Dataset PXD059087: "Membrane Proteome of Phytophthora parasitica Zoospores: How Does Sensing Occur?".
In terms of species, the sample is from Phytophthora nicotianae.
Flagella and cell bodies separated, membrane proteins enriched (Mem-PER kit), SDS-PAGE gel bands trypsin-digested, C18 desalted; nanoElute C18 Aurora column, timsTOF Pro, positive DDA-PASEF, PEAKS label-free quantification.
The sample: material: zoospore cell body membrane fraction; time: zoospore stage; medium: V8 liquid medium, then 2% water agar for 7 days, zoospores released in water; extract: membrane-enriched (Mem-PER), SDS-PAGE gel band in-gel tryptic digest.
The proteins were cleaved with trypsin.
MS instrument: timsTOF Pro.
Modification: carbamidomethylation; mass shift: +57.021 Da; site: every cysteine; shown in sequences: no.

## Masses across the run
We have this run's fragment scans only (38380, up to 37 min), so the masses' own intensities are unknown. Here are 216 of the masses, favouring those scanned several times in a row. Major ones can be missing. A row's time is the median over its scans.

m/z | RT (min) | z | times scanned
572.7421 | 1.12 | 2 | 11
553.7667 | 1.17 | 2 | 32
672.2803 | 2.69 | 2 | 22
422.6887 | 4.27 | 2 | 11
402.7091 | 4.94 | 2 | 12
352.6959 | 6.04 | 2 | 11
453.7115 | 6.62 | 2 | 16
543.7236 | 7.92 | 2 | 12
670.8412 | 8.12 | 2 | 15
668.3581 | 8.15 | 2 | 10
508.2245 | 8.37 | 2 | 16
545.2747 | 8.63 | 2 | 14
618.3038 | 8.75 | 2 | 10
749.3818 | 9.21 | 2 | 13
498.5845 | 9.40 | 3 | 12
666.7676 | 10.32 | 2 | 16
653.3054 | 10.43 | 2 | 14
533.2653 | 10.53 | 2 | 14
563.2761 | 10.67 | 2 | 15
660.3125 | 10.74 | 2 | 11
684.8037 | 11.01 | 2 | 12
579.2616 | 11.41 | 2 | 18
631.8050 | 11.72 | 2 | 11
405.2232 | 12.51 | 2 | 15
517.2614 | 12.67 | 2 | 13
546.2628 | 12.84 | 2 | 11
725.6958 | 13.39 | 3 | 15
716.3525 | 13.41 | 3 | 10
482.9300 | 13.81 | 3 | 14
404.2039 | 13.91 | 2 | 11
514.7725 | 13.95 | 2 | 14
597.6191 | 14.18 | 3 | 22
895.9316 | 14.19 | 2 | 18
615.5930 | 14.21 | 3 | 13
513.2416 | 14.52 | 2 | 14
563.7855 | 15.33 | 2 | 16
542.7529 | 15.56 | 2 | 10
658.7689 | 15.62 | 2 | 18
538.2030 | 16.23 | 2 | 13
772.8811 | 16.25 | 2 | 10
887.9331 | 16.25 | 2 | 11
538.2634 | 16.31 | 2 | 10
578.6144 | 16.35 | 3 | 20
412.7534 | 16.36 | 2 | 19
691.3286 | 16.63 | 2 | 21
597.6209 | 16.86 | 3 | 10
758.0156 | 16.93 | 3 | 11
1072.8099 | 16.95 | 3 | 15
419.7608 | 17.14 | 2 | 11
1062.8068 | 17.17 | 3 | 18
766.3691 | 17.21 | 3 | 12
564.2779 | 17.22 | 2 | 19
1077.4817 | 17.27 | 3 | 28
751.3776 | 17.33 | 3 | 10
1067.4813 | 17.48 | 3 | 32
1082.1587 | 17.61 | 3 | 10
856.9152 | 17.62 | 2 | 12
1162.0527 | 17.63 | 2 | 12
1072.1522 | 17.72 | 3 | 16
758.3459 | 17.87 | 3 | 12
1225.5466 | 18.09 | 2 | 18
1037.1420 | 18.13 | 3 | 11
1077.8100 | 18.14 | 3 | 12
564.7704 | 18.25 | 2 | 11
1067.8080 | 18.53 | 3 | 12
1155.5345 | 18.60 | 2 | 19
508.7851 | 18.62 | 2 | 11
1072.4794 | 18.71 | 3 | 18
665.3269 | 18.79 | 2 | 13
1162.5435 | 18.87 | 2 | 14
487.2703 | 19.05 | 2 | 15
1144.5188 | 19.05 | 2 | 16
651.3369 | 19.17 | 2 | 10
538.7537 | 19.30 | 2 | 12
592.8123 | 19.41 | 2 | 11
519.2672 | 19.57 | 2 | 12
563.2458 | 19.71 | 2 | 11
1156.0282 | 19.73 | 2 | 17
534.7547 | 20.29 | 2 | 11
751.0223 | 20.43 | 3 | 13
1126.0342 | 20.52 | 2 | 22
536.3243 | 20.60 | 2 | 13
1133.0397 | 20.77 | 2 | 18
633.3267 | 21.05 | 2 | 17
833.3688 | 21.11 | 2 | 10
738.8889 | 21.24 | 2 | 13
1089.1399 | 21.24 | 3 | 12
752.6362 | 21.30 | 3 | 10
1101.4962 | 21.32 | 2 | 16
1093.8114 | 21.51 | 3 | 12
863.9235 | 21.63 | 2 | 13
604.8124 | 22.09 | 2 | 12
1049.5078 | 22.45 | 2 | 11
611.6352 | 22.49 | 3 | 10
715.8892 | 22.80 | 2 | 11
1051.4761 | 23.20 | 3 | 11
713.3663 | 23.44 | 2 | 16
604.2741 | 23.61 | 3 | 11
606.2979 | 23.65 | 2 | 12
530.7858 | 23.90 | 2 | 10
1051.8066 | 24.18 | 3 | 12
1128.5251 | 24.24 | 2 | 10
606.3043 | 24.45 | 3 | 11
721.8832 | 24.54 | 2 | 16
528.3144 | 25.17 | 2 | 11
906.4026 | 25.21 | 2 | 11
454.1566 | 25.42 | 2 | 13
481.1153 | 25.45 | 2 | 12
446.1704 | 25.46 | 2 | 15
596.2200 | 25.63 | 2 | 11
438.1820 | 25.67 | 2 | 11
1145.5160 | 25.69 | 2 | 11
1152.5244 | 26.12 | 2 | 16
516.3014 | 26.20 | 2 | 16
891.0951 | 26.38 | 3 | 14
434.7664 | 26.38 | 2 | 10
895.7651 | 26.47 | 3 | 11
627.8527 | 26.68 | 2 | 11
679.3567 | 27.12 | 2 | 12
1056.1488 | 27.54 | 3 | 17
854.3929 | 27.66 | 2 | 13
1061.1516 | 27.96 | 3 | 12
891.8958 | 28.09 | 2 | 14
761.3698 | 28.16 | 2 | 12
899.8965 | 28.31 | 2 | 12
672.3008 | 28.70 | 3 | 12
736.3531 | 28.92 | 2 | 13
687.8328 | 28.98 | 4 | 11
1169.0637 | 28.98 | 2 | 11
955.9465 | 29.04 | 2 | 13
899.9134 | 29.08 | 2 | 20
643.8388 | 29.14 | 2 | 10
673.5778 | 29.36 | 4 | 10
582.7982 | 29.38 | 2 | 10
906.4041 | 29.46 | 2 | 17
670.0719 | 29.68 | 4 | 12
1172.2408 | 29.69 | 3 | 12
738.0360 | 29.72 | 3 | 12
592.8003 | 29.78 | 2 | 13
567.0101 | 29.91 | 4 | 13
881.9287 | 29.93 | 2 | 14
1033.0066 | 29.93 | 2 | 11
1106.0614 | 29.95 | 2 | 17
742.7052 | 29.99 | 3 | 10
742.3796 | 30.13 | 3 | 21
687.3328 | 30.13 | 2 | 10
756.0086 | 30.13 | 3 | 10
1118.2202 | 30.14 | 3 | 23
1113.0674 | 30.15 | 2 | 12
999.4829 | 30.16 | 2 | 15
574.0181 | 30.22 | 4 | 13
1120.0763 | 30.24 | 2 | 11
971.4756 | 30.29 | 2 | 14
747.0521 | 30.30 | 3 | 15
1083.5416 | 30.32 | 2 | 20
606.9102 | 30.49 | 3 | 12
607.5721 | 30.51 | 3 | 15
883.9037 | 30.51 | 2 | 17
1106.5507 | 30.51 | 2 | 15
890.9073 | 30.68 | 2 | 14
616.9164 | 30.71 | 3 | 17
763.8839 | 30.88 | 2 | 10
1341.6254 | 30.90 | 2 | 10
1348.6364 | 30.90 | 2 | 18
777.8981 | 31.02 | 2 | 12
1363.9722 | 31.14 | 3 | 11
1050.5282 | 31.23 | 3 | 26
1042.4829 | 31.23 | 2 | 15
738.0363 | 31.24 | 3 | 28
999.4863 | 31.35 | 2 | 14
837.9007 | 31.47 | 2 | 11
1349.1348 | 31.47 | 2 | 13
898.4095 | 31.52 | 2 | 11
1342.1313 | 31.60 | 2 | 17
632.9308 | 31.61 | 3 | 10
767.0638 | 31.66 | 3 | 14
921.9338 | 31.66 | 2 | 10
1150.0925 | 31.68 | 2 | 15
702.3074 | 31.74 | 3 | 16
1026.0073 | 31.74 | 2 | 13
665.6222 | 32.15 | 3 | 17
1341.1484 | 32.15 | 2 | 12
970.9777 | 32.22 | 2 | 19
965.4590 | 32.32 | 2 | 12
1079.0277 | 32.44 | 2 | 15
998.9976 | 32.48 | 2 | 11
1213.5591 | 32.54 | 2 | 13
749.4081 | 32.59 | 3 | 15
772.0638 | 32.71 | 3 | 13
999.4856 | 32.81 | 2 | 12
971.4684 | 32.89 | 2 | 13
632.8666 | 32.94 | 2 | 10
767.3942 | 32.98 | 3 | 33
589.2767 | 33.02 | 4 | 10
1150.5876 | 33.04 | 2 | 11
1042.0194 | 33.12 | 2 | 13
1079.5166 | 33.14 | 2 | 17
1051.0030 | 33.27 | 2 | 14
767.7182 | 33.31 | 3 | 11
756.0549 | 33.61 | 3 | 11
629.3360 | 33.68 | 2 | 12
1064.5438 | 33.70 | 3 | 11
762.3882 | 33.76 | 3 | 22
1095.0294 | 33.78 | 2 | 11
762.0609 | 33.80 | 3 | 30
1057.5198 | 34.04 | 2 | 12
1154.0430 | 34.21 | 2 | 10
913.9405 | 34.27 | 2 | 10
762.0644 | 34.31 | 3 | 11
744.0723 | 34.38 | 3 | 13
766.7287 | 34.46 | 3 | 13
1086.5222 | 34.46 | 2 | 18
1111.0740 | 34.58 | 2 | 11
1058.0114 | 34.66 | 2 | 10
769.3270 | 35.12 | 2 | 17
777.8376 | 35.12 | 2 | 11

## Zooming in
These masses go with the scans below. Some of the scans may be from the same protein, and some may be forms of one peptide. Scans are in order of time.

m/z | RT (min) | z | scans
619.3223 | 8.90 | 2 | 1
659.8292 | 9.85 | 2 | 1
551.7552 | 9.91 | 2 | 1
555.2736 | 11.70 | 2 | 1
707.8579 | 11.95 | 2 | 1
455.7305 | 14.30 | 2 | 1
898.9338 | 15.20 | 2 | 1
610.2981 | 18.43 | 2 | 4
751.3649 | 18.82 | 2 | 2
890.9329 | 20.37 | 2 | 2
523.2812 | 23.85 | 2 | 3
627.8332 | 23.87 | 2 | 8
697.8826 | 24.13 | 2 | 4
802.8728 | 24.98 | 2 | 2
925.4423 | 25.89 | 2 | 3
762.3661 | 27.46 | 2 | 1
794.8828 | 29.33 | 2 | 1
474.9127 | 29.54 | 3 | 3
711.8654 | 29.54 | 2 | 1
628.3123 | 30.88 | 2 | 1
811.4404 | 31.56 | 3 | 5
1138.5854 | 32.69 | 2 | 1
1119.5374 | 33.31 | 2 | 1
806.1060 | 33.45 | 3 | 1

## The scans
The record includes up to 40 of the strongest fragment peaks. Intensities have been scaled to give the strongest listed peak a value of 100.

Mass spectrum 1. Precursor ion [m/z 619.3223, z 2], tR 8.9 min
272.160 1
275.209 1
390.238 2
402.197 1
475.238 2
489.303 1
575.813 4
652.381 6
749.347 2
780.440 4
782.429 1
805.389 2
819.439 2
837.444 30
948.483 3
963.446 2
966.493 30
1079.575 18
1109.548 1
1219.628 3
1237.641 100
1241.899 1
Rank 1: SAIEGQYVDKK, probability 99%
From: Thioredoxin (AM588_10006093, A0A0W8DJF3)
Fragment assignments:
272.160 1 b3
275.209 1 y2
390.238 2 y3
402.197 1 ?
475.238 2 y8-NH3++
489.303 1 y4
575.813 4 y10++
652.381 6 ?
749.347 2 b7
780.440 4 y6
782.429 1 ?
805.389 2 ?
819.439 2 y7-H2O
837.444 30 y7
948.483 3 y8-H2O
963.446 2 b9
966.493 30 y8
1079.575 18 y9
1109.548 1 ?
1219.628 3 ?
1237.641 100 precursor
1241.899 1 ?

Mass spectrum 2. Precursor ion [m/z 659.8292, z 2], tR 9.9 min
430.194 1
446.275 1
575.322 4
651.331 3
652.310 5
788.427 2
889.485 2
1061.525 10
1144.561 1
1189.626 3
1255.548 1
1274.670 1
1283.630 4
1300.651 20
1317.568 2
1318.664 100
Rank 1: EKGDTNVESAIR, probability 99%
From: Uncharacterized protein (AM588_10004895, A0A0W8DCX8)
Fragment assignments:
430.194 1 b4
446.275 1 y4
575.322 4 y5
651.331 3 precursor-NH3++
652.310 5 ?
788.427 2 y7
889.485 2 y8
1061.525 10 y10
1144.561 1 b11
1189.626 3 y11
1255.548 1 ?
1274.670 1 ?
1283.630 4 ?
1300.651 20 ?
1317.568 2 ?
1318.664 100 precursor

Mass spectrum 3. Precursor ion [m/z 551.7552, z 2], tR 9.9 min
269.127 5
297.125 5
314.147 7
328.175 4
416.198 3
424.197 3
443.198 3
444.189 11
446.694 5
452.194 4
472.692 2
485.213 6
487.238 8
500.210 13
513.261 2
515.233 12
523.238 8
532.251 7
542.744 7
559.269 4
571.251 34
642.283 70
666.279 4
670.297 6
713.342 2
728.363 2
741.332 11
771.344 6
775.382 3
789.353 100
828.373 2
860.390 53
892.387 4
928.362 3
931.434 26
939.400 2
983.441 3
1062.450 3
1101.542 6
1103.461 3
Rank 1: GNAAFAAGDHAT, probability 99%
From: Uncharacterized protein (AM588_10004895, A0A0W8DCX8)
Fragment assignments:
269.127 5 ?
297.125 5 ?
314.147 7 b4
328.175 4 ?
416.198 3 ?
424.197 3 ?
443.198 3 b5-H2O
444.189 11 b5-NH3
446.694 5 ?
452.194 4 ?
472.692 2 ?
485.213 6 ?
487.238 8 ?
500.210 13 y5
513.261 2 ?
515.233 12 ?
523.238 8 y11++
532.251 7 b6
542.744 7 precursor-H2O++
559.269 4 ?
571.251 34 y6
642.283 70 y7
666.279 4 ?
670.297 6 ?
713.342 2 ?
728.363 2 ?
741.332 11 ?
771.344 6 y8-H2O
775.382 3 ?
789.353 100 y8
828.373 2 ?
860.390 53 y9
892.387 4 ?
928.362 3 ?
931.434 26 y10
939.400 2 ?
983.441 3 b11
1062.450 3 ?
1101.542 6 ?
1103.461 3 ?

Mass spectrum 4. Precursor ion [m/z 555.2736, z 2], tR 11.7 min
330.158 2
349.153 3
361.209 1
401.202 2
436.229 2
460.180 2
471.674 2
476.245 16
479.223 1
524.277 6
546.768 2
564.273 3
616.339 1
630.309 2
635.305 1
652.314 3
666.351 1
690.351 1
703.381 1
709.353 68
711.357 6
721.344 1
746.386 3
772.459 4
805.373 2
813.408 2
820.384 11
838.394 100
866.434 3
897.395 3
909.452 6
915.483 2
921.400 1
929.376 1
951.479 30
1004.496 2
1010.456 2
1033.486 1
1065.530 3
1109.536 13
Against scan 1, the neutral mass is about 128.10 Da lighter. Shifted by that mass: that scan's y4 to 361.21 (y3 here), y7 to 709.35 (y6 here), y8 to 838.39 (y7 here), y9 to 951.48 (y8 here).
Rank 1: SAIEGQYVDK, probability 99%
From: Thioredoxin (AM588_10006093, A0A0W8DJF3)
Fragment assignments:
330.158 2 ?
349.153 3 internal GQY
361.209 1 y3
401.202 2 b4
436.229 2 ?
460.180 2 ?
471.674 2 ?
476.245 16 y8++
479.223 1 ?
524.277 6 y4
546.768 2 precursor-NH3++
564.273 3 ?
616.339 1 ?
630.309 2 ?
635.305 1 y5-NH3
652.314 3 ?
666.351 1 ?
690.351 1 ?
703.381 1 ?
709.353 68 y6
711.357 6 ?
721.344 1 ?
746.386 3 ?
772.459 4 ?
805.373 2 ?
813.408 2 ?
820.384 11 y7-H2O
838.394 100 y7
866.434 3 ?
897.395 3 ?
909.452 6 ?
915.483 2 ?
921.400 1 ?
929.376 1 ?
951.479 30 y8
1004.496 2 y9-H2O
1010.456 2 ?
1033.486 1 ?
1065.530 3 ?
1109.536 13 ?

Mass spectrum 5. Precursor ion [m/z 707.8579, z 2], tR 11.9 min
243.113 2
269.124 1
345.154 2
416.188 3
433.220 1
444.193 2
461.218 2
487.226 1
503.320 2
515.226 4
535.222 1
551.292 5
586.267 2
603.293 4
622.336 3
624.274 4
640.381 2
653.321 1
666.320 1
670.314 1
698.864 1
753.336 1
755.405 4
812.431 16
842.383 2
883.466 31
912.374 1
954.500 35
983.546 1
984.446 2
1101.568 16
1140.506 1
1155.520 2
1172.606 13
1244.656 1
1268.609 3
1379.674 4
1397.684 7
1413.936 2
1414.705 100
Against scan 3, this peptide measures about 312.21 Da heavier. Moved by the same mass: scan 3's y5 to 812.43 (y8 here), y6 to 883.47 (y9 here), y7 to 954.50 (y10 here), y8 to 1101.57 (y11 here), y9 to 1172.61 (y12 here).
Rank 1: GNAAFAAGDHATAIK, probability 99%
From: Uncharacterized protein (AM588_10004895, A0A0W8DCX8)
Fragment assignments:
243.113 2 b3
269.124 1 ?
345.154 2 ?
416.188 3 ?
433.220 1 a5
444.193 2 b5-NH3
461.218 2 b5
487.226 1 ?
503.320 2 y5
515.226 4 b6-NH3
535.222 1 ?
551.292 5 y11++
586.267 2 b7-NH3
603.293 4 b7
622.336 3 y13++
624.274 4 ?
640.381 2 y6
653.321 1 ?
666.320 1 ?
670.314 1 ?
698.864 1 precursor-H2O++
753.336 1 ?
755.405 4 y7
812.431 16 y8
842.383 2 ?
883.466 31 y9
912.374 1 ?
954.500 35 y10
983.546 1 ?
984.446 2 ?
1101.568 16 y11
1140.506 1 ?
1155.520 2 b13
1172.606 13 y12
1244.656 1 ?
1268.609 3 b14
1379.674 4 ?
1397.684 7 ?
1413.936 2 ?
1414.705 100 ?

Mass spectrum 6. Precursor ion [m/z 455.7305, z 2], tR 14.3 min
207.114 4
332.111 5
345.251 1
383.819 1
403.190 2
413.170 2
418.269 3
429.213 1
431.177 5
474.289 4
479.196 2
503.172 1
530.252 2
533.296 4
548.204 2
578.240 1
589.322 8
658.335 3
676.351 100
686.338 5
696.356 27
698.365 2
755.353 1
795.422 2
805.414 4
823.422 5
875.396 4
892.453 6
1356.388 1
Rank 1: SFSDEVVK, probability 99%
From: Uncharacterized protein (AM588_10004895, A0A0W8DCX8)
Fragment assignments:
207.114 4 a2
332.111 5 internal SDE
345.251 1 y3
383.819 1 ?
403.190 2 ?
413.170 2 ?
418.269 3 ?
429.213 1 ?
431.177 5 internal SDEV
474.289 4 y4
479.196 2 ?
503.172 1 ?
530.252 2 ?
533.296 4 ?
548.204 2 b5-H2O
578.240 1 ?
589.322 8 y5
658.335 3 y6-H2O
676.351 100 y6
686.338 5 ?
696.356 27 ?
698.365 2 ?
755.353 1 ?
795.422 2 ?
805.414 4 y7-H2O
823.422 5 y7
875.396 4 ?
892.453 6 ?
1356.388 1 ?

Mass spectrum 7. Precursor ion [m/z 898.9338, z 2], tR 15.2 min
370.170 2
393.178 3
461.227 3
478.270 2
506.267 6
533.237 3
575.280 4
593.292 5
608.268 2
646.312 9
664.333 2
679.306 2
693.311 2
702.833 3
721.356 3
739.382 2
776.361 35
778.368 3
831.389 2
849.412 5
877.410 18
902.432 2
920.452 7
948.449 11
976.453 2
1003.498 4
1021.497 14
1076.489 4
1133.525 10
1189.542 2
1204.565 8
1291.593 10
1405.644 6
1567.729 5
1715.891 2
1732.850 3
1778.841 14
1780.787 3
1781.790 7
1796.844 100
Rank 1: SAAYLSAGQATPAM[Oxidation]QDAK, probability 99%
From: Uncharacterized protein (AM588_10004895, A0A0W8DCX8)
Fragment assignments:
370.170 2 ?
393.178 3 b4
461.227 3 y4
478.270 2 a5
506.267 6 b5
533.237 3 ?
575.280 4 b6-H2O
593.292 5 b6
608.268 2 y5
646.312 9 y13++
664.333 2 b7
679.306 2 y6
693.311 2 ?
702.833 3 y14++
721.356 3 b8
739.382 2 ?
776.361 35 y7
778.368 3 ?
831.389 2 b9-H2O
849.412 5 b9
877.410 18 y8
902.432 2 b10-H2O
920.452 7 b10
948.449 11 y9
976.453 2 ?
1003.498 4 b11-H2O
1021.497 14 b11
1076.489 4 y10
1133.525 10 y11
1189.542 2 ?
1204.565 8 y12
1291.593 10 y13
1405.644 6 ?
1567.729 5 y15
1715.891 2 ?
1732.850 3 ?
1778.841 14 ?
1780.787 3 ?
1781.790 7 ?
1796.844 100 precursor

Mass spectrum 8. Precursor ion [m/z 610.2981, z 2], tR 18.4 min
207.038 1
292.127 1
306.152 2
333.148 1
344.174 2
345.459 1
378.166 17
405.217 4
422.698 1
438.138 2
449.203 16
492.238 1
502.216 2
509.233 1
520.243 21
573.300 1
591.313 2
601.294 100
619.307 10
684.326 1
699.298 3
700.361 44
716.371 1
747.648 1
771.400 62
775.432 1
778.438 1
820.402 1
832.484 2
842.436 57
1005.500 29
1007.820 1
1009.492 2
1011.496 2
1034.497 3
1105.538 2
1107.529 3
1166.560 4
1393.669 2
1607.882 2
Rank 1: DVYAAVPAEER, probability 99%
From: Uncharacterized protein (AM588_10004895, A0A0W8DCX8)
Fragment assignments:
207.038 1 ?
292.127 1 ?
306.152 2 ?
333.148 1 ?
344.174 2 ?
345.459 1 ?
378.166 17 b3
405.217 4 ?
422.698 1 ?
438.138 2 ?
449.203 16 b4
492.238 1 ?
502.216 2 ?
509.233 1 ?
520.243 21 b5
573.300 1 ?
591.313 2 a6
601.294 100 y5
619.307 10 b6
684.326 1 ?
699.298 3 ?
700.361 44 y6
716.371 1 ?
747.648 1 ?
771.400 62 y7
775.432 1 ?
778.438 1 ?
820.402 1 ?
832.484 2 ?
842.436 57 y8
1005.500 29 y9
1007.820 1 ?
1009.492 2 ?
1011.496 2 ?
1034.497 3 ?
1105.538 2 ?
1107.529 3 ?
1166.560 4 ?
1393.669 2 ?
1607.882 2 ?

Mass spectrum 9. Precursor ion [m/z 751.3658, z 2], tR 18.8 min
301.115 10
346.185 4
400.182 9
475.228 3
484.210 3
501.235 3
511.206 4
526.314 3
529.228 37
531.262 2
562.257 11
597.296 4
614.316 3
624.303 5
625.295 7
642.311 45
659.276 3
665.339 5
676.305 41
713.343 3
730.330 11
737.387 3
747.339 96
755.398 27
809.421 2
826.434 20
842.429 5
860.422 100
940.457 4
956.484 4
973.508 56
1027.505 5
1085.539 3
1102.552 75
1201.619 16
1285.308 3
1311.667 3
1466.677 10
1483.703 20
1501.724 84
Rank 1: DGQVEIIANSEGNR, probability 99%
From: Uncharacterized protein (AM588_10004895, A0A0W8DCX8)
Fragment assignments:
301.115 10 b3
346.185 4 y3
400.182 9 b4
475.228 3 y4
484.210 3 ?
501.235 3 a5
511.206 4 ?
526.314 3 ?
529.228 37 b5
531.262 2 ?
562.257 11 y5
597.296 4 ?
614.316 3 a6
624.303 5 b6-H2O
625.295 7 ?
642.311 45 b6
659.276 3 y6-NH3
665.339 5 y12++
676.305 41 y6
713.343 3 ?
730.330 11 ?
737.387 3 b7-H2O
747.339 96 y7
755.398 27 b7
809.421 2 ?
826.434 20 b8
842.429 5 ?
860.422 100 y8
940.457 4 ?
956.484 4 y9-NH3
973.508 56 y9
1027.505 5 b10
1085.539 3 y10-NH3
1102.552 75 y10
1201.619 16 y11
1285.308 3 ?
1311.667 3 y12-H2O
1466.677 10 ?
1483.703 20 ?
1501.724 84 precursor

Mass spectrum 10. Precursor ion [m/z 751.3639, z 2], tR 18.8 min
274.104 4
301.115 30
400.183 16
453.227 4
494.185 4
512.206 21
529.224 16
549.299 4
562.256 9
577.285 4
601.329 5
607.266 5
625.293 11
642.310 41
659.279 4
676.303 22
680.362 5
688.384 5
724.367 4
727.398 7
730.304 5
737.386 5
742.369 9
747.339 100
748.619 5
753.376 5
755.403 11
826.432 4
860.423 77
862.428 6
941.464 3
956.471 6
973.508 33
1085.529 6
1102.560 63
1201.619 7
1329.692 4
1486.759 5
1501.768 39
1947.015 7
Same precursor as scan 9 and at about the same time. Shared peaks include scan 9's b8, y5, y6, y7, y8, y9, y10 and y11.
Rank 1: DGQVEIIANSEGNR, probability 99%
From: Uncharacterized protein (AM588_10004895, A0A0W8DCX8)
Fragment assignments:
274.104 4 internal SEG
301.115 30 b3
400.183 16 b4
453.227 4 ?
494.185 4 ?
512.206 21 ?
529.224 16 b5
549.299 4 ?
562.256 9 y5
577.285 4 ?
601.329 5 ?
607.266 5 ?
625.293 11 ?
642.310 41 b6
659.279 4 y6-NH3
676.303 22 y6
680.362 5 ?
688.384 5 ?
724.367 4 ?
727.398 7 ?
730.304 5 ?
737.386 5 b7-H2O
742.369 9 precursor-H2O++
747.339 100 y7
748.619 5 ?
753.376 5 ?
755.403 11 ?
826.432 4 b8
860.423 77 y8
862.428 6 ?
941.464 3 ?
956.471 6 ?
973.508 33 y9
1085.529 6 y10-NH3
1102.560 63 y10
1201.619 7 y11
1329.692 4 ?
1486.759 5 ?
1501.768 39 ?
1947.015 7 ?

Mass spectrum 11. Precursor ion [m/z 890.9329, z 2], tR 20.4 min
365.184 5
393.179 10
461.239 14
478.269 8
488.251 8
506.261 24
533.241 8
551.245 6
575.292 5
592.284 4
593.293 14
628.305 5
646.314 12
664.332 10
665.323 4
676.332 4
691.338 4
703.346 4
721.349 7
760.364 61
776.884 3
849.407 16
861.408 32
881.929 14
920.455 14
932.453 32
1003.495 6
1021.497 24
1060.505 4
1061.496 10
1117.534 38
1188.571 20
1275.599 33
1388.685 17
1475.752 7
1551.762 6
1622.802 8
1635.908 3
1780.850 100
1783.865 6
Against scan 7, this peptide measures about 16.00 Da lighter. Recurring here: scan 7's b5, b6, b7, b8, b9, b10, b11 and y4. Moved by the same mass: scan 7's y7 to 760.36, y8 to 861.41, y9 to 932.45, y10 to 1060.51, y11 to 1117.53.
Rank 1: SAAYLSAGQATPAMQDAK, probability 99%
From: Uncharacterized protein (AM588_10004895, A0A0W8DCX8)
Fragment assignments:
365.184 5 a4
393.179 10 b4
461.239 14 y4
478.269 8 a5
488.251 8 b5-H2O
506.261 24 b5
533.241 8 ?
551.245 6 ?
575.292 5 b6-H2O
592.284 4 y5
593.293 14 b6
628.305 5 ?
646.314 12 b7-H2O
664.332 10 b7
665.323 4 ?
676.332 4 ?
691.338 4 ?
703.346 4 b8-H2O
721.349 7 b8
760.364 61 y7
776.884 3 ?
849.407 16 b9
861.408 32 y8
881.929 14 precursor-H2O++
920.455 14 b10
932.453 32 y9
1003.495 6 b11-H2O
1021.497 24 b11
1060.505 4 y10
1061.496 10 ?
1117.534 38 y11
1188.571 20 y12
1275.599 33 y13
1388.685 17 y14
1475.752 7 ?
1551.762 6 y15
1622.802 8 y16
1635.908 3 ?
1780.850 100 precursor
1783.865 6 ?

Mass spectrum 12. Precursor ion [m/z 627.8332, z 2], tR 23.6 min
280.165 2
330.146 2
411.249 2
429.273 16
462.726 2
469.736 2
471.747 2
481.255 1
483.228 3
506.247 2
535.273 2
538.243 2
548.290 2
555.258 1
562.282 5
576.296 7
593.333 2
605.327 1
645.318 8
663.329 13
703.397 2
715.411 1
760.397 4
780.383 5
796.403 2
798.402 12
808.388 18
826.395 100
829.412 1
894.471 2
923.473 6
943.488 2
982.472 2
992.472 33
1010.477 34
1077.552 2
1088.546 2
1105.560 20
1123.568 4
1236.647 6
Rank 1: no peptide assigned

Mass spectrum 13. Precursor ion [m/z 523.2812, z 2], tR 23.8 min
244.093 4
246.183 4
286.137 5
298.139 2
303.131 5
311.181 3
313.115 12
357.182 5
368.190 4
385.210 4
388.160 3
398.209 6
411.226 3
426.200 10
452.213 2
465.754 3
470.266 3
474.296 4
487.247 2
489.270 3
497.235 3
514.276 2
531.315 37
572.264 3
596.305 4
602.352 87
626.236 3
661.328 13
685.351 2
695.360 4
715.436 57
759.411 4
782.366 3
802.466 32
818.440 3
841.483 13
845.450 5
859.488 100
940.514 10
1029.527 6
Rank 1: DAGSIAGLDVK, probability 99%
From: Uncharacterized protein (AM588_10004895, A0A0W8DCX8)
Fragment assignments:
244.093 4 b3
246.183 4 y2
286.137 5 ?
298.139 2 ?
303.131 5 ?
311.181 3 ?
313.115 12 b4-H2O
357.182 5 ?
368.190 4 ?
385.210 4 internal GLDV
388.160 3 ?
398.209 6 ?
411.226 3 ?
426.200 10 b5-H2O
452.213 2 ?
465.754 3 ?
470.266 3 ?
474.296 4 y4
487.247 2 ?
489.270 3 ?
497.235 3 b6-H2O
514.276 2 precursor-H2O++
531.315 37 y5
572.264 3 b7
596.305 4 ?
602.352 87 y6
626.236 3 ?
661.328 13 ?
685.351 2 b8
695.360 4 ?
715.436 57 y7
759.411 4 ?
782.366 3 b9-H2O
802.466 32 y8
818.440 3 ?
841.483 13 y9-H2O
845.450 5 ?
859.488 100 y9
940.514 10 ?
1029.527 6 ?

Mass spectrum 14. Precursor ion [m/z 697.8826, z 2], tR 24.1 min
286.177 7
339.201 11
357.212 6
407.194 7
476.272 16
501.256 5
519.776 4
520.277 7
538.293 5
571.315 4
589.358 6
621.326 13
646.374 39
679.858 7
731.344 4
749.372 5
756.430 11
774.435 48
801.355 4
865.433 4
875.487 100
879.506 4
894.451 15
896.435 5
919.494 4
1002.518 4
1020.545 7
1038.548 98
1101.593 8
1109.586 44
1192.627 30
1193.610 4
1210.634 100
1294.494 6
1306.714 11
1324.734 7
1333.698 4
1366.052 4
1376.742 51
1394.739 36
Rank 1: AITAYTQGLTVEK, probability 99%
From: Uncharacterized protein (AM588_10004895, A0A0W8DCX8)
Fragment assignments:
286.177 7 b3
339.201 11 b4-H2O
357.212 6 b4
407.194 7 ?
476.272 16 y4
501.256 5 ?
519.776 4 y9++
520.277 7 b5
538.293 5 ?
571.315 4 ?
589.358 6 y5
621.326 13 b6
646.374 39 y6
679.858 7 ?
731.344 4 ?
749.372 5 b7
756.430 11 y7-H2O
774.435 48 y7
801.355 4 ?
865.433 4 ?
875.487 100 y8
879.506 4 ?
894.451 15 ?
896.435 5 ?
919.494 4 b9
1002.518 4 b10-H2O
1020.545 7 b10
1038.548 98 y9
1101.593 8 b11-H2O
1109.586 44 y10
1192.627 30 y11-H2O
1193.610 4 y11-NH3
1210.634 100 y11
1294.494 6 ?
1306.714 11 ?
1324.734 7 ?
1333.698 4 ?
1366.052 4 ?
1376.742 51 ?
1394.739 36 ?

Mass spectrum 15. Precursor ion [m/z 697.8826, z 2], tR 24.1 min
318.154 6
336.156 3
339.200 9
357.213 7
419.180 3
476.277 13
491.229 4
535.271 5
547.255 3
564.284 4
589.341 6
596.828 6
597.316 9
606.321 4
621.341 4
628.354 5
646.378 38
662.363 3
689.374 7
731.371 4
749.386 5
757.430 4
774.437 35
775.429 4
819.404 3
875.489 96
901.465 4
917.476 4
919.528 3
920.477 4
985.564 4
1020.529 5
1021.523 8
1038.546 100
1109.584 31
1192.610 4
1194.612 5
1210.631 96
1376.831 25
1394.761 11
The same precursor as scan 14 and at about the same time. Shared peaks include that scan's b10, y4, y6, y7, y8, y9, y10 and y11.
Rank 1: AITAYTQGLTVEK, probability 99%
From: Uncharacterized protein (AM588_10004895, A0A0W8DCX8)
Fragment assignments:
318.154 6 ?
336.156 3 internal TAY
339.200 9 b4-H2O
357.213 7 b4
419.180 3 ?
476.277 13 y4
491.229 4 ?
535.271 5 ?
547.255 3 ?
564.284 4 ?
589.341 6 ?
596.828 6 ?
597.316 9 ?
606.321 4 ?
621.341 4 ?
628.354 5 ?
646.378 38 y6
662.363 3 y12++
689.374 7 precursor-NH3++
731.371 4 b7-H2O
749.386 5 b7
757.430 4 ?
774.437 35 y7
775.429 4 ?
819.404 3 ?
875.489 96 y8
901.465 4 ?
917.476 4 ?
919.528 3 ?
920.477 4 ?
985.564 4 ?
1020.529 5 b10
1021.523 8 y9-NH3
1038.546 100 y9
1109.584 31 y10
1192.610 4 y11-H2O
1194.612 5 ?
1210.631 96 y11
1376.831 25 ?
1394.761 11 precursor

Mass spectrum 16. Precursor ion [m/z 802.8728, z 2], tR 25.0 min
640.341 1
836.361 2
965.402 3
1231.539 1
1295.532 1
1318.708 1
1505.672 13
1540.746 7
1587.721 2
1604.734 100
Rank 1: VPISGWEGDNM[Oxidation]IDR, probability 90%
From: Elongation factor 1-alpha (Tef1, A0A0W8CIL7)
Fragment assignments:
640.341 1 b6
836.361 2 y7
965.402 3 y8
1231.539 1 y11-CH4SO
1295.532 1 y11
1318.708 1 ?
1505.672 13 y13
1540.746 7 ?
1587.721 2 ?
1604.734 100 precursor

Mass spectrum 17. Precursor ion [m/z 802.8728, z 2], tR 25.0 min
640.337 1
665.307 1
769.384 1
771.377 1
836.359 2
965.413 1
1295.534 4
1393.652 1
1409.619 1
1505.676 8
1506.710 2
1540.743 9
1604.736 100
The same precursor as scan 16 and at about the same time. Recurring here: scan 16's b6, y7, y8, y11 and y13.
Rank 1: VPISGWEGDNM[Oxidation]IDR, probability 90%
From: Elongation factor 1-alpha (Tef1, A0A0W8CIL7)
Fragment assignments:
640.337 1 b6
665.307 1 ?
769.384 1 b7
771.377 1 ?
836.359 2 y7
965.413 1 y8
1295.534 4 y11
1393.652 1 ?
1409.619 1 ?
1505.676 8 y13
1506.710 2 ?
1540.743 9 ?
1604.736 100 precursor

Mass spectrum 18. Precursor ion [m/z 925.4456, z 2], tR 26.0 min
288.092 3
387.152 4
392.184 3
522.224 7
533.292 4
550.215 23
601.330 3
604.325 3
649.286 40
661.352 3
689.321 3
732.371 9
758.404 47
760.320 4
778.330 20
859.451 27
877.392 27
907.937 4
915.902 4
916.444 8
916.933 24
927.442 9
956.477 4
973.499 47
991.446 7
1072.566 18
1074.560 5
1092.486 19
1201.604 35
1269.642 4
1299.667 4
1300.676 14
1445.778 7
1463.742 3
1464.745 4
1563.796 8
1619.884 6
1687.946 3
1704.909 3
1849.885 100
Rank 1: DGDVYVEVNTPGASEAVK, probability 99%
From: ABC transporter domain-containing protein (L917_07220, W2LBQ6)
Fragment assignments:
288.092 3 ?
387.152 4 b4
392.184 3 internal YVE
522.224 7 a5
533.292 4 y5
550.215 23 b5
601.330 3 ?
604.325 3 y6
649.286 40 b6
661.352 3 y7
689.321 3 ?
732.371 9 y14++
758.404 47 y8
760.320 4 b7-H2O
778.330 20 b7
859.451 27 y9
877.392 27 b8
907.937 4 ?
915.902 4 ?
916.444 8 precursor-H2O++
916.933 24 precursor-NH3++
927.442 9 ?
956.477 4 y10-NH3
973.499 47 y10
991.446 7 b9
1072.566 18 y11
1074.560 5 ?
1092.486 19 b10
1201.604 35 y12
1269.642 4 ?
1299.667 4 ?
1300.676 14 y13
1445.778 7 ?
1463.742 3 y14
1464.745 4 y14 isotope
1563.796 8 ?
1619.884 6 ?
1687.946 3 ?
1704.909 3 ?
1849.885 100 precursor

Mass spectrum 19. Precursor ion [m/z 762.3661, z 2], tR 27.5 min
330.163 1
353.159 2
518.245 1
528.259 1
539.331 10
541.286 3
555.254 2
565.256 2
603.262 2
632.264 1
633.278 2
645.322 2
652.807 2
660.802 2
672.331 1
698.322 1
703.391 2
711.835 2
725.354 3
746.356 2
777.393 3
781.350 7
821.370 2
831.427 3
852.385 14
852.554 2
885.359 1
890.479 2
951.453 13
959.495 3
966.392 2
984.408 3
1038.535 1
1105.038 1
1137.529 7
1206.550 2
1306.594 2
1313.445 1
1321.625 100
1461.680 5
Rank 1: TTPSWVAFNESER, probability 99%
From: Uncharacterized protein (AM588_10004895, A0A0W8DCX8)
Fragment assignments:
330.163 1 ?
353.159 2 ?
518.245 1 ?
528.259 1 ?
539.331 10 ?
541.286 3 ?
555.254 2 b5-H2O
565.256 2 ?
603.262 2 ?
632.264 1 ?
633.278 2 ?
645.322 2 ?
652.807 2 y11-NH3++
660.802 2 ?
672.331 1 b6
698.322 1 ?
703.391 2 ?
711.835 2 y12++
725.354 3 b7-H2O
746.356 2 ?
777.393 3 ?
781.350 7 y6
821.370 2 ?
831.427 3 ?
852.385 14 y7
852.554 2 ?
885.359 1 ?
890.479 2 ?
951.453 13 y8
959.495 3 ?
966.392 2 ?
984.408 3 ?
1038.535 1 ?
1105.038 1 ?
1137.529 7 y9
1206.550 2 y10-H2O
1306.594 2 ?
1313.445 1 ?
1321.625 100 y11
1461.680 5 ?

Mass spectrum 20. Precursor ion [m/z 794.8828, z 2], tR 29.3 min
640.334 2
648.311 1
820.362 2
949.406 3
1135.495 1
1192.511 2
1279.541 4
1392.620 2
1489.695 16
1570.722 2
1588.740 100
Compared with scan 16, the neutral mass is about 15.98 Da lighter. Recurring here: that scan's b6. Moved by the same mass: scan 16's y7 to 820.36, y8 to 949.41, y11 to 1279.54, y13 to 1489.70.
Rank 1: VPISGWEGDNMIDR, probability 99%
From: Elongation factor 1-alpha (Tef1, A0A0W8CIL7)
Fragment assignments:
640.334 2 b6
648.311 1 y5
820.362 2 y7
949.406 3 y8
1135.495 1 y9
1192.511 2 y10
1279.541 4 y11
1392.620 2 y12
1489.695 16 y13
1570.722 2 ?
1588.740 100 precursor

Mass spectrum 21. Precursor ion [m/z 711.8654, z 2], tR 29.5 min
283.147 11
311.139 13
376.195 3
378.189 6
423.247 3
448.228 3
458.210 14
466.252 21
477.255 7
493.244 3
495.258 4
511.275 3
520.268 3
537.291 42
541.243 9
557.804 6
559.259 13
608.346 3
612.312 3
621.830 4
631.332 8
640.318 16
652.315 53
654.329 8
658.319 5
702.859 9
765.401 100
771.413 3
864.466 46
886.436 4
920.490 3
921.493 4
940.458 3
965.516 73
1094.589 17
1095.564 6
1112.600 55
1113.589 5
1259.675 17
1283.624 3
Rank 1: YFFTVIDAPGHR, probability 99%
From: Elongation factor 1-alpha (Tef1, A0A0W8CIL7)
Fragment assignments:
283.147 11 a2
311.139 13 b2
376.195 3 ?
378.189 6 ?
423.247 3 ?
448.228 3 ?
458.210 14 b3
466.252 21 y4
477.255 7 ?
493.244 3 ?
495.258 4 internal FFTV
511.275 3 ?
520.268 3 y5-NH3
537.291 42 y5
541.243 9 b4-H2O
557.804 6 ?
559.259 13 b4
608.346 3 ?
612.312 3 ?
621.830 4 ?
631.332 8 ?
640.318 16 b5-H2O
652.315 53 y6
654.329 8 ?
658.319 5 b5
702.859 9 precursor-H2O++
765.401 100 y7
771.413 3 b6
864.466 46 y8
886.436 4 b7
920.490 3 ?
921.493 4 ?
940.458 3 ?
965.516 73 y9
1094.589 17 y10-H2O
1095.564 6 y10-NH3
1112.600 55 y10
1113.589 5 ?
1259.675 17 y11
1283.624 3 ?

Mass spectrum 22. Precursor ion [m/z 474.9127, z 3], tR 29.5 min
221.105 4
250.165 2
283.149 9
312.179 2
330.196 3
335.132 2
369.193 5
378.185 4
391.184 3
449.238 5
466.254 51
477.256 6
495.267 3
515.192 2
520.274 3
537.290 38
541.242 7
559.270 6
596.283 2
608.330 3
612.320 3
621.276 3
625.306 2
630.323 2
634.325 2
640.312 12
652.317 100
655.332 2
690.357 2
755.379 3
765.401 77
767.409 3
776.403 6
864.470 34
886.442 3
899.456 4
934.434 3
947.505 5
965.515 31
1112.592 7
The same neutral mass as scan 21, at another charge and at about the same time. Recurring here: scan 21's b7, y4, y5, y6, y7, y8, y9 and y10.
Rank 1: YFFTVIDAPGHR, probability 99%
From: Elongation factor 1-alpha (Tef1, A0A0W8CIL7)
Fragment assignments:
221.105 4 ?
250.165 2 ?
283.149 9 a2
312.179 2 y2
330.196 3 ?
335.132 2 ?
369.193 5 y3
378.185 4 ?
391.184 3 ?
449.238 5 ?
466.254 51 y4
477.256 6 ?
495.267 3 ?
515.192 2 ?
520.274 3 ?
537.290 38 y5
541.242 7 b4-H2O
559.270 6 ?
596.283 2 ?
608.330 3 ?
612.320 3 ?
621.276 3 ?
625.306 2 ?
630.323 2 y11++
634.325 2 ?
640.312 12 b5-H2O
652.317 100 y6
655.332 2 ?
690.357 2 ?
755.379 3 ?
765.401 77 y7
767.409 3 ?
776.403 6 ?
864.470 34 y8
886.442 3 b7
899.456 4 ?
934.434 3 ?
947.505 5 y9-H2O
965.515 31 y9
1112.592 7 y10

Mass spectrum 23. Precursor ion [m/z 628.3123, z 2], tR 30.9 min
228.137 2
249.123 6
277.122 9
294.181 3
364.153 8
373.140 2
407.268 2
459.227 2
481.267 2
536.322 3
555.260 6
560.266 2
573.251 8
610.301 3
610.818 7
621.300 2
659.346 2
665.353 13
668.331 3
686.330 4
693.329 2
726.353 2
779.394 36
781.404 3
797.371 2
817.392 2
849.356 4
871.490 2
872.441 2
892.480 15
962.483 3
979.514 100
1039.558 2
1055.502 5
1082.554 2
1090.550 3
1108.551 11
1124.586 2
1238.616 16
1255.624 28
Rank 1: FESLNEELFK, probability 99%
From: Uncharacterized protein (AM588_10004895, A0A0W8DCX8)
Fragment assignments:
228.137 2 internal LN
249.123 6 a2
277.122 9 b2
294.181 3 y2
364.153 8 b3
373.140 2 ?
407.268 2 y3
459.227 2 b4-H2O
481.267 2 ?
536.322 3 ?
555.260 6 ?
560.266 2 ?
573.251 8 ?
610.301 3 ?
610.818 7 ?
621.300 2 ?
659.346 2 ?
665.353 13 y5
668.331 3 ?
686.330 4 ?
693.329 2 ?
726.353 2 ?
779.394 36 y6
781.404 3 ?
797.371 2 ?
817.392 2 ?
849.356 4 b7
871.490 2 ?
872.441 2 ?
892.480 15 y7
962.483 3 y8-NH3
979.514 100 y8
1039.558 2 ?
1055.502 5 ?
1082.554 2 ?
1090.550 3 y9-H2O
1108.551 11 y9
1124.586 2 ?
1238.616 16 ?
1255.624 28 precursor

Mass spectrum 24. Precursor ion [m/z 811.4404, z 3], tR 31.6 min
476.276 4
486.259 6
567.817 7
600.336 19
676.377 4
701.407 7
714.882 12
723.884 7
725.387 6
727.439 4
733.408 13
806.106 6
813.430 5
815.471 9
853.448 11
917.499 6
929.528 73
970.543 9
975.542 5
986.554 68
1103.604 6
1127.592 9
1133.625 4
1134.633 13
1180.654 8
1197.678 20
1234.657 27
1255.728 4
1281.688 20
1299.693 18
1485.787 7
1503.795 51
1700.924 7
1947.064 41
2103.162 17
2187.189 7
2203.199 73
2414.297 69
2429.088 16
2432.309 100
Rank 1: VETGVIKPGM[Oxidation]VATFGPVGLSTEVK, probability 99%
From: Elongation factor 1-alpha (Tef1, A0A0W8CIL7)
Fragment assignments:
476.276 4 y4
486.259 6 b5
567.817 7 ?
600.336 19 ?
676.377 4 y6
701.407 7 ?
714.882 12 b14-H2O++
723.884 7 b14++
725.387 6 ?
727.439 4 b7
733.408 13 y7
806.106 6 ?
813.430 5 ?
815.471 9 ?
853.448 11 y17++
917.499 6 y18++
929.528 73 y9
970.543 9 ?
975.542 5 ?
986.554 68 y10
1103.604 6 ?
1127.592 9 b11
1133.625 4 y11
1134.633 13 ?
1180.654 8 b12-H2O
1197.678 20 ?
1234.657 27 y12
1255.728 4 ?
1281.688 20 b13-H2O
1299.693 18 b13
1485.787 7 b15-H2O
1503.795 51 b15
1700.924 7 ?
1947.064 41 y19
2103.162 17 y21
2187.189 7 y22-NH3
2203.199 73 ?
2414.297 69 ?
2429.088 16 ?
2432.309 100 precursor

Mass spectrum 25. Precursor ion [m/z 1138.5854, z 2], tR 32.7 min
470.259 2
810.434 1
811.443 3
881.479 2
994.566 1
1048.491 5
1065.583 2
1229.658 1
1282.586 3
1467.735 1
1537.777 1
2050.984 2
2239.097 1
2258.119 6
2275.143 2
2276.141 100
Rank 1: IINEPTAAALAYGLDTNAGTDGK, probability 90%
From: Uncharacterized protein (AM588_10004895, A0A0W8DCX8)
Fragment assignments:
470.259 2 b4
810.434 1 b8
811.443 3 ?
881.479 2 b9
994.566 1 b10
1048.491 5 y11
1065.583 2 b11
1229.658 1 ?
1282.586 3 y13
1467.735 1 ?
1537.777 1 y16
2050.984 2 ?
2239.097 1 ?
2258.119 6 ?
2275.143 2 ?
2276.141 100 precursor

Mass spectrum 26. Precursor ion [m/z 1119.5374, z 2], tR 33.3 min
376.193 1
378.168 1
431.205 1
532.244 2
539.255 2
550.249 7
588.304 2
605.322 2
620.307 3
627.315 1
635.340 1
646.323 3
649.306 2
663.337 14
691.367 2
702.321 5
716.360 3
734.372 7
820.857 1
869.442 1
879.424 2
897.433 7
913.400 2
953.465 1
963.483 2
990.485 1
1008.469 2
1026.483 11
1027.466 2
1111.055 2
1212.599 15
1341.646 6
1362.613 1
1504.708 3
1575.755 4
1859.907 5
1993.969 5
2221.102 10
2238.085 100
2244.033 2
Rank 1: EFTTAIAYEPSNVIYYSNR, probability 99%
From: Uncharacterized protein (AM588_10004895, A0A0W8DCX8)
Fragment assignments:
376.193 1 y3
378.168 1 b3
431.205 1 ?
532.244 2 b5-H2O
539.255 2 y4
550.249 7 b5
588.304 2 ?
605.322 2 ?
620.307 3 ?
627.315 1 ?
635.340 1 a6
646.323 3 ?
649.306 2 ?
663.337 14 b6
691.367 2 ?
702.321 5 y5
716.360 3 b7-H2O
734.372 7 b7
820.857 1 ?
869.442 1 a8
879.424 2 b8-H2O
897.433 7 b8
913.400 2 ?
953.465 1 ?
963.483 2 ?
990.485 1 ?
1008.469 2 b9-H2O
1026.483 11 b9
1027.466 2 ?
1111.055 2 ?
1212.599 15 y10
1341.646 6 y11
1362.613 1 ?
1504.708 3 y12
1575.755 4 y13
1859.907 5 ?
1993.969 5 ?
2221.102 10 ?
2238.085 100 precursor
2244.033 2 ?

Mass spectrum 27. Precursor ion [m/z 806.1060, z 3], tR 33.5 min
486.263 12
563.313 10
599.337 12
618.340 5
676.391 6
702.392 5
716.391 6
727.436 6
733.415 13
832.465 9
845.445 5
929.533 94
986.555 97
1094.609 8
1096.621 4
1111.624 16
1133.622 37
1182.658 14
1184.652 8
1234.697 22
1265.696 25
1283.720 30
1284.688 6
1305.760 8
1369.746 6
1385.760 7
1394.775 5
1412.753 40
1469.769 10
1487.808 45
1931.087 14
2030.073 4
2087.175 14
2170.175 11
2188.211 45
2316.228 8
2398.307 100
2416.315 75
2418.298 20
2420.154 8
Relative to scan 24, this peptide measures about 16.00 Da lighter. The peaks in common include scan 24's b5, b7, y6, y7, y9, y10 and y11. Shifted by that mass, divided by the ion's charge: scan 24's b15 to 1487.81, y17++ to 845.45, y19 to 1931.09, y21 to 2087.18.
Rank 1: VETGVIKPGMVATFGPVGLSTEVK, probability 99%
From: Elongation factor 1-alpha (Tef1, A0A0W8CIL7)
Fragment assignments:
486.263 12 b5
563.313 10 y5
599.337 12 b6
618.340 5 ?
676.391 6 y6
702.392 5 ?
716.391 6 y7-NH3
727.436 6 b7
733.415 13 y7
832.465 9 y8
845.445 5 y17++
929.533 94 y9
986.555 97 y10
1094.609 8 y22++
1096.621 4 ?
1111.624 16 b11
1133.622 37 y11
1182.658 14 b12
1184.652 8 ?
1234.697 22 ?
1265.696 25 b13-H2O
1283.720 30 b13
1284.688 6 ?
1305.760 8 ?
1369.746 6 ?
1385.760 7 ?
1394.775 5 ?
1412.753 40 b14-H2O
1469.769 10 b15-H2O
1487.808 45 b15
1931.087 14 y19
2030.073 4 ?
2087.175 14 y21
2170.175 11 y22-H2O
2188.211 45 y22
2316.228 8 ?
2398.307 100 ?
2416.315 75 precursor
2418.298 20 ?
2420.154 8 ?

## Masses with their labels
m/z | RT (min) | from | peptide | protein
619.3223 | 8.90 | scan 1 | SAIEGQYVDKK | Thioredoxin (A0A0W8DJF3)
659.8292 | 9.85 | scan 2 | EKGDTNVESAIR | Uncharacterized protein (A0A0W8DCX8)
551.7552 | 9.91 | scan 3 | GNAAFAAGDHAT | Uncharacterized protein (A0A0W8DCX8)
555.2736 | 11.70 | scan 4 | SAIEGQYVDK | Thioredoxin (A0A0W8DJF3)
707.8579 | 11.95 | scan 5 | GNAAFAAGDHATAIK | Uncharacterized protein (A0A0W8DCX8)
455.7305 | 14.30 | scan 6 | SFSDEVVK | Uncharacterized protein (A0A0W8DCX8)
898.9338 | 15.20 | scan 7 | SAAYLSAGQATPAM[Oxidation]QDAK | Uncharacterized protein (A0A0W8DCX8)
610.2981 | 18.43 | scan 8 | DVYAAVPAEER | Uncharacterized protein (A0A0W8DCX8)
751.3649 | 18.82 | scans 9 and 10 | DGQVEIIANSEGNR | Uncharacterized protein (A0A0W8DCX8)
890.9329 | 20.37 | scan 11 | SAAYLSAGQATPAMQDAK | Uncharacterized protein (A0A0W8DCX8)
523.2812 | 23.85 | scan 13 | DAGSIAGLDVK | Uncharacterized protein (A0A0W8DCX8)
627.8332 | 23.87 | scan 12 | not assigned | -
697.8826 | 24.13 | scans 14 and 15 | AITAYTQGLTVEK | Uncharacterized protein (A0A0W8DCX8)
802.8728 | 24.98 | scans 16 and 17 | VPISGWEGDNM[Oxidation]IDR | Tef1
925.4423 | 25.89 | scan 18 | DGDVYVEVNTPGASEAVK | ABC transporter domain-containing protein (W2LBQ6)
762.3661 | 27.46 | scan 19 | TTPSWVAFNESER | Uncharacterized protein (A0A0W8DCX8)
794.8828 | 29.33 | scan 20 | VPISGWEGDNMIDR | Tef1
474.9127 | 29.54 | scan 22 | YFFTVIDAPGHR | Tef1
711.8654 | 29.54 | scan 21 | YFFTVIDAPGHR | Tef1
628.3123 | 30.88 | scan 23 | FESLNEELFK | Uncharacterized protein (A0A0W8DCX8)
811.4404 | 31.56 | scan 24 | VETGVIKPGM[Oxidation]VATFGPVGLSTEVK | Tef1
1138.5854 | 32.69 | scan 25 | IINEPTAAALAYGLDTNAGTDGK | Uncharacterized protein (A0A0W8DCX8)
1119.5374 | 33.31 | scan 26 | EFTTAIAYEPSNVIYYSNR | Uncharacterized protein (A0A0W8DCX8)
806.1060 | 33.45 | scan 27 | VETGVIKPGMVATFGPVGLSTEVK | Tef1

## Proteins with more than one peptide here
- Scans 1 and 4: 2 peptides of Thioredoxin (AM588_10006093, A0A0W8DJF3). These scans cover residues 106-116 of its 219 residues.
- Scans 2, 3, 5, 6, 7, 8, 9, 10, 11, 13, 14, 15, 19, 23, 25 and 26: 13 peptides of Uncharacterized protein (AM588_10004895, A0A0W8DCX8). These scans cover residues 13-23, 34-85, 114-126, 208-234, 262-269, 346-356, 358-380, 492-501 and 745-756 of its 786 residues.
- Scans 16, 17, 20, 21, 22, 24 and 27: 3 peptides of Elongation factor 1-alpha (Tef1, A0A0W8CIL7). These scans cover residues 85-96, 191-204 and 255-278 of its 443 residues.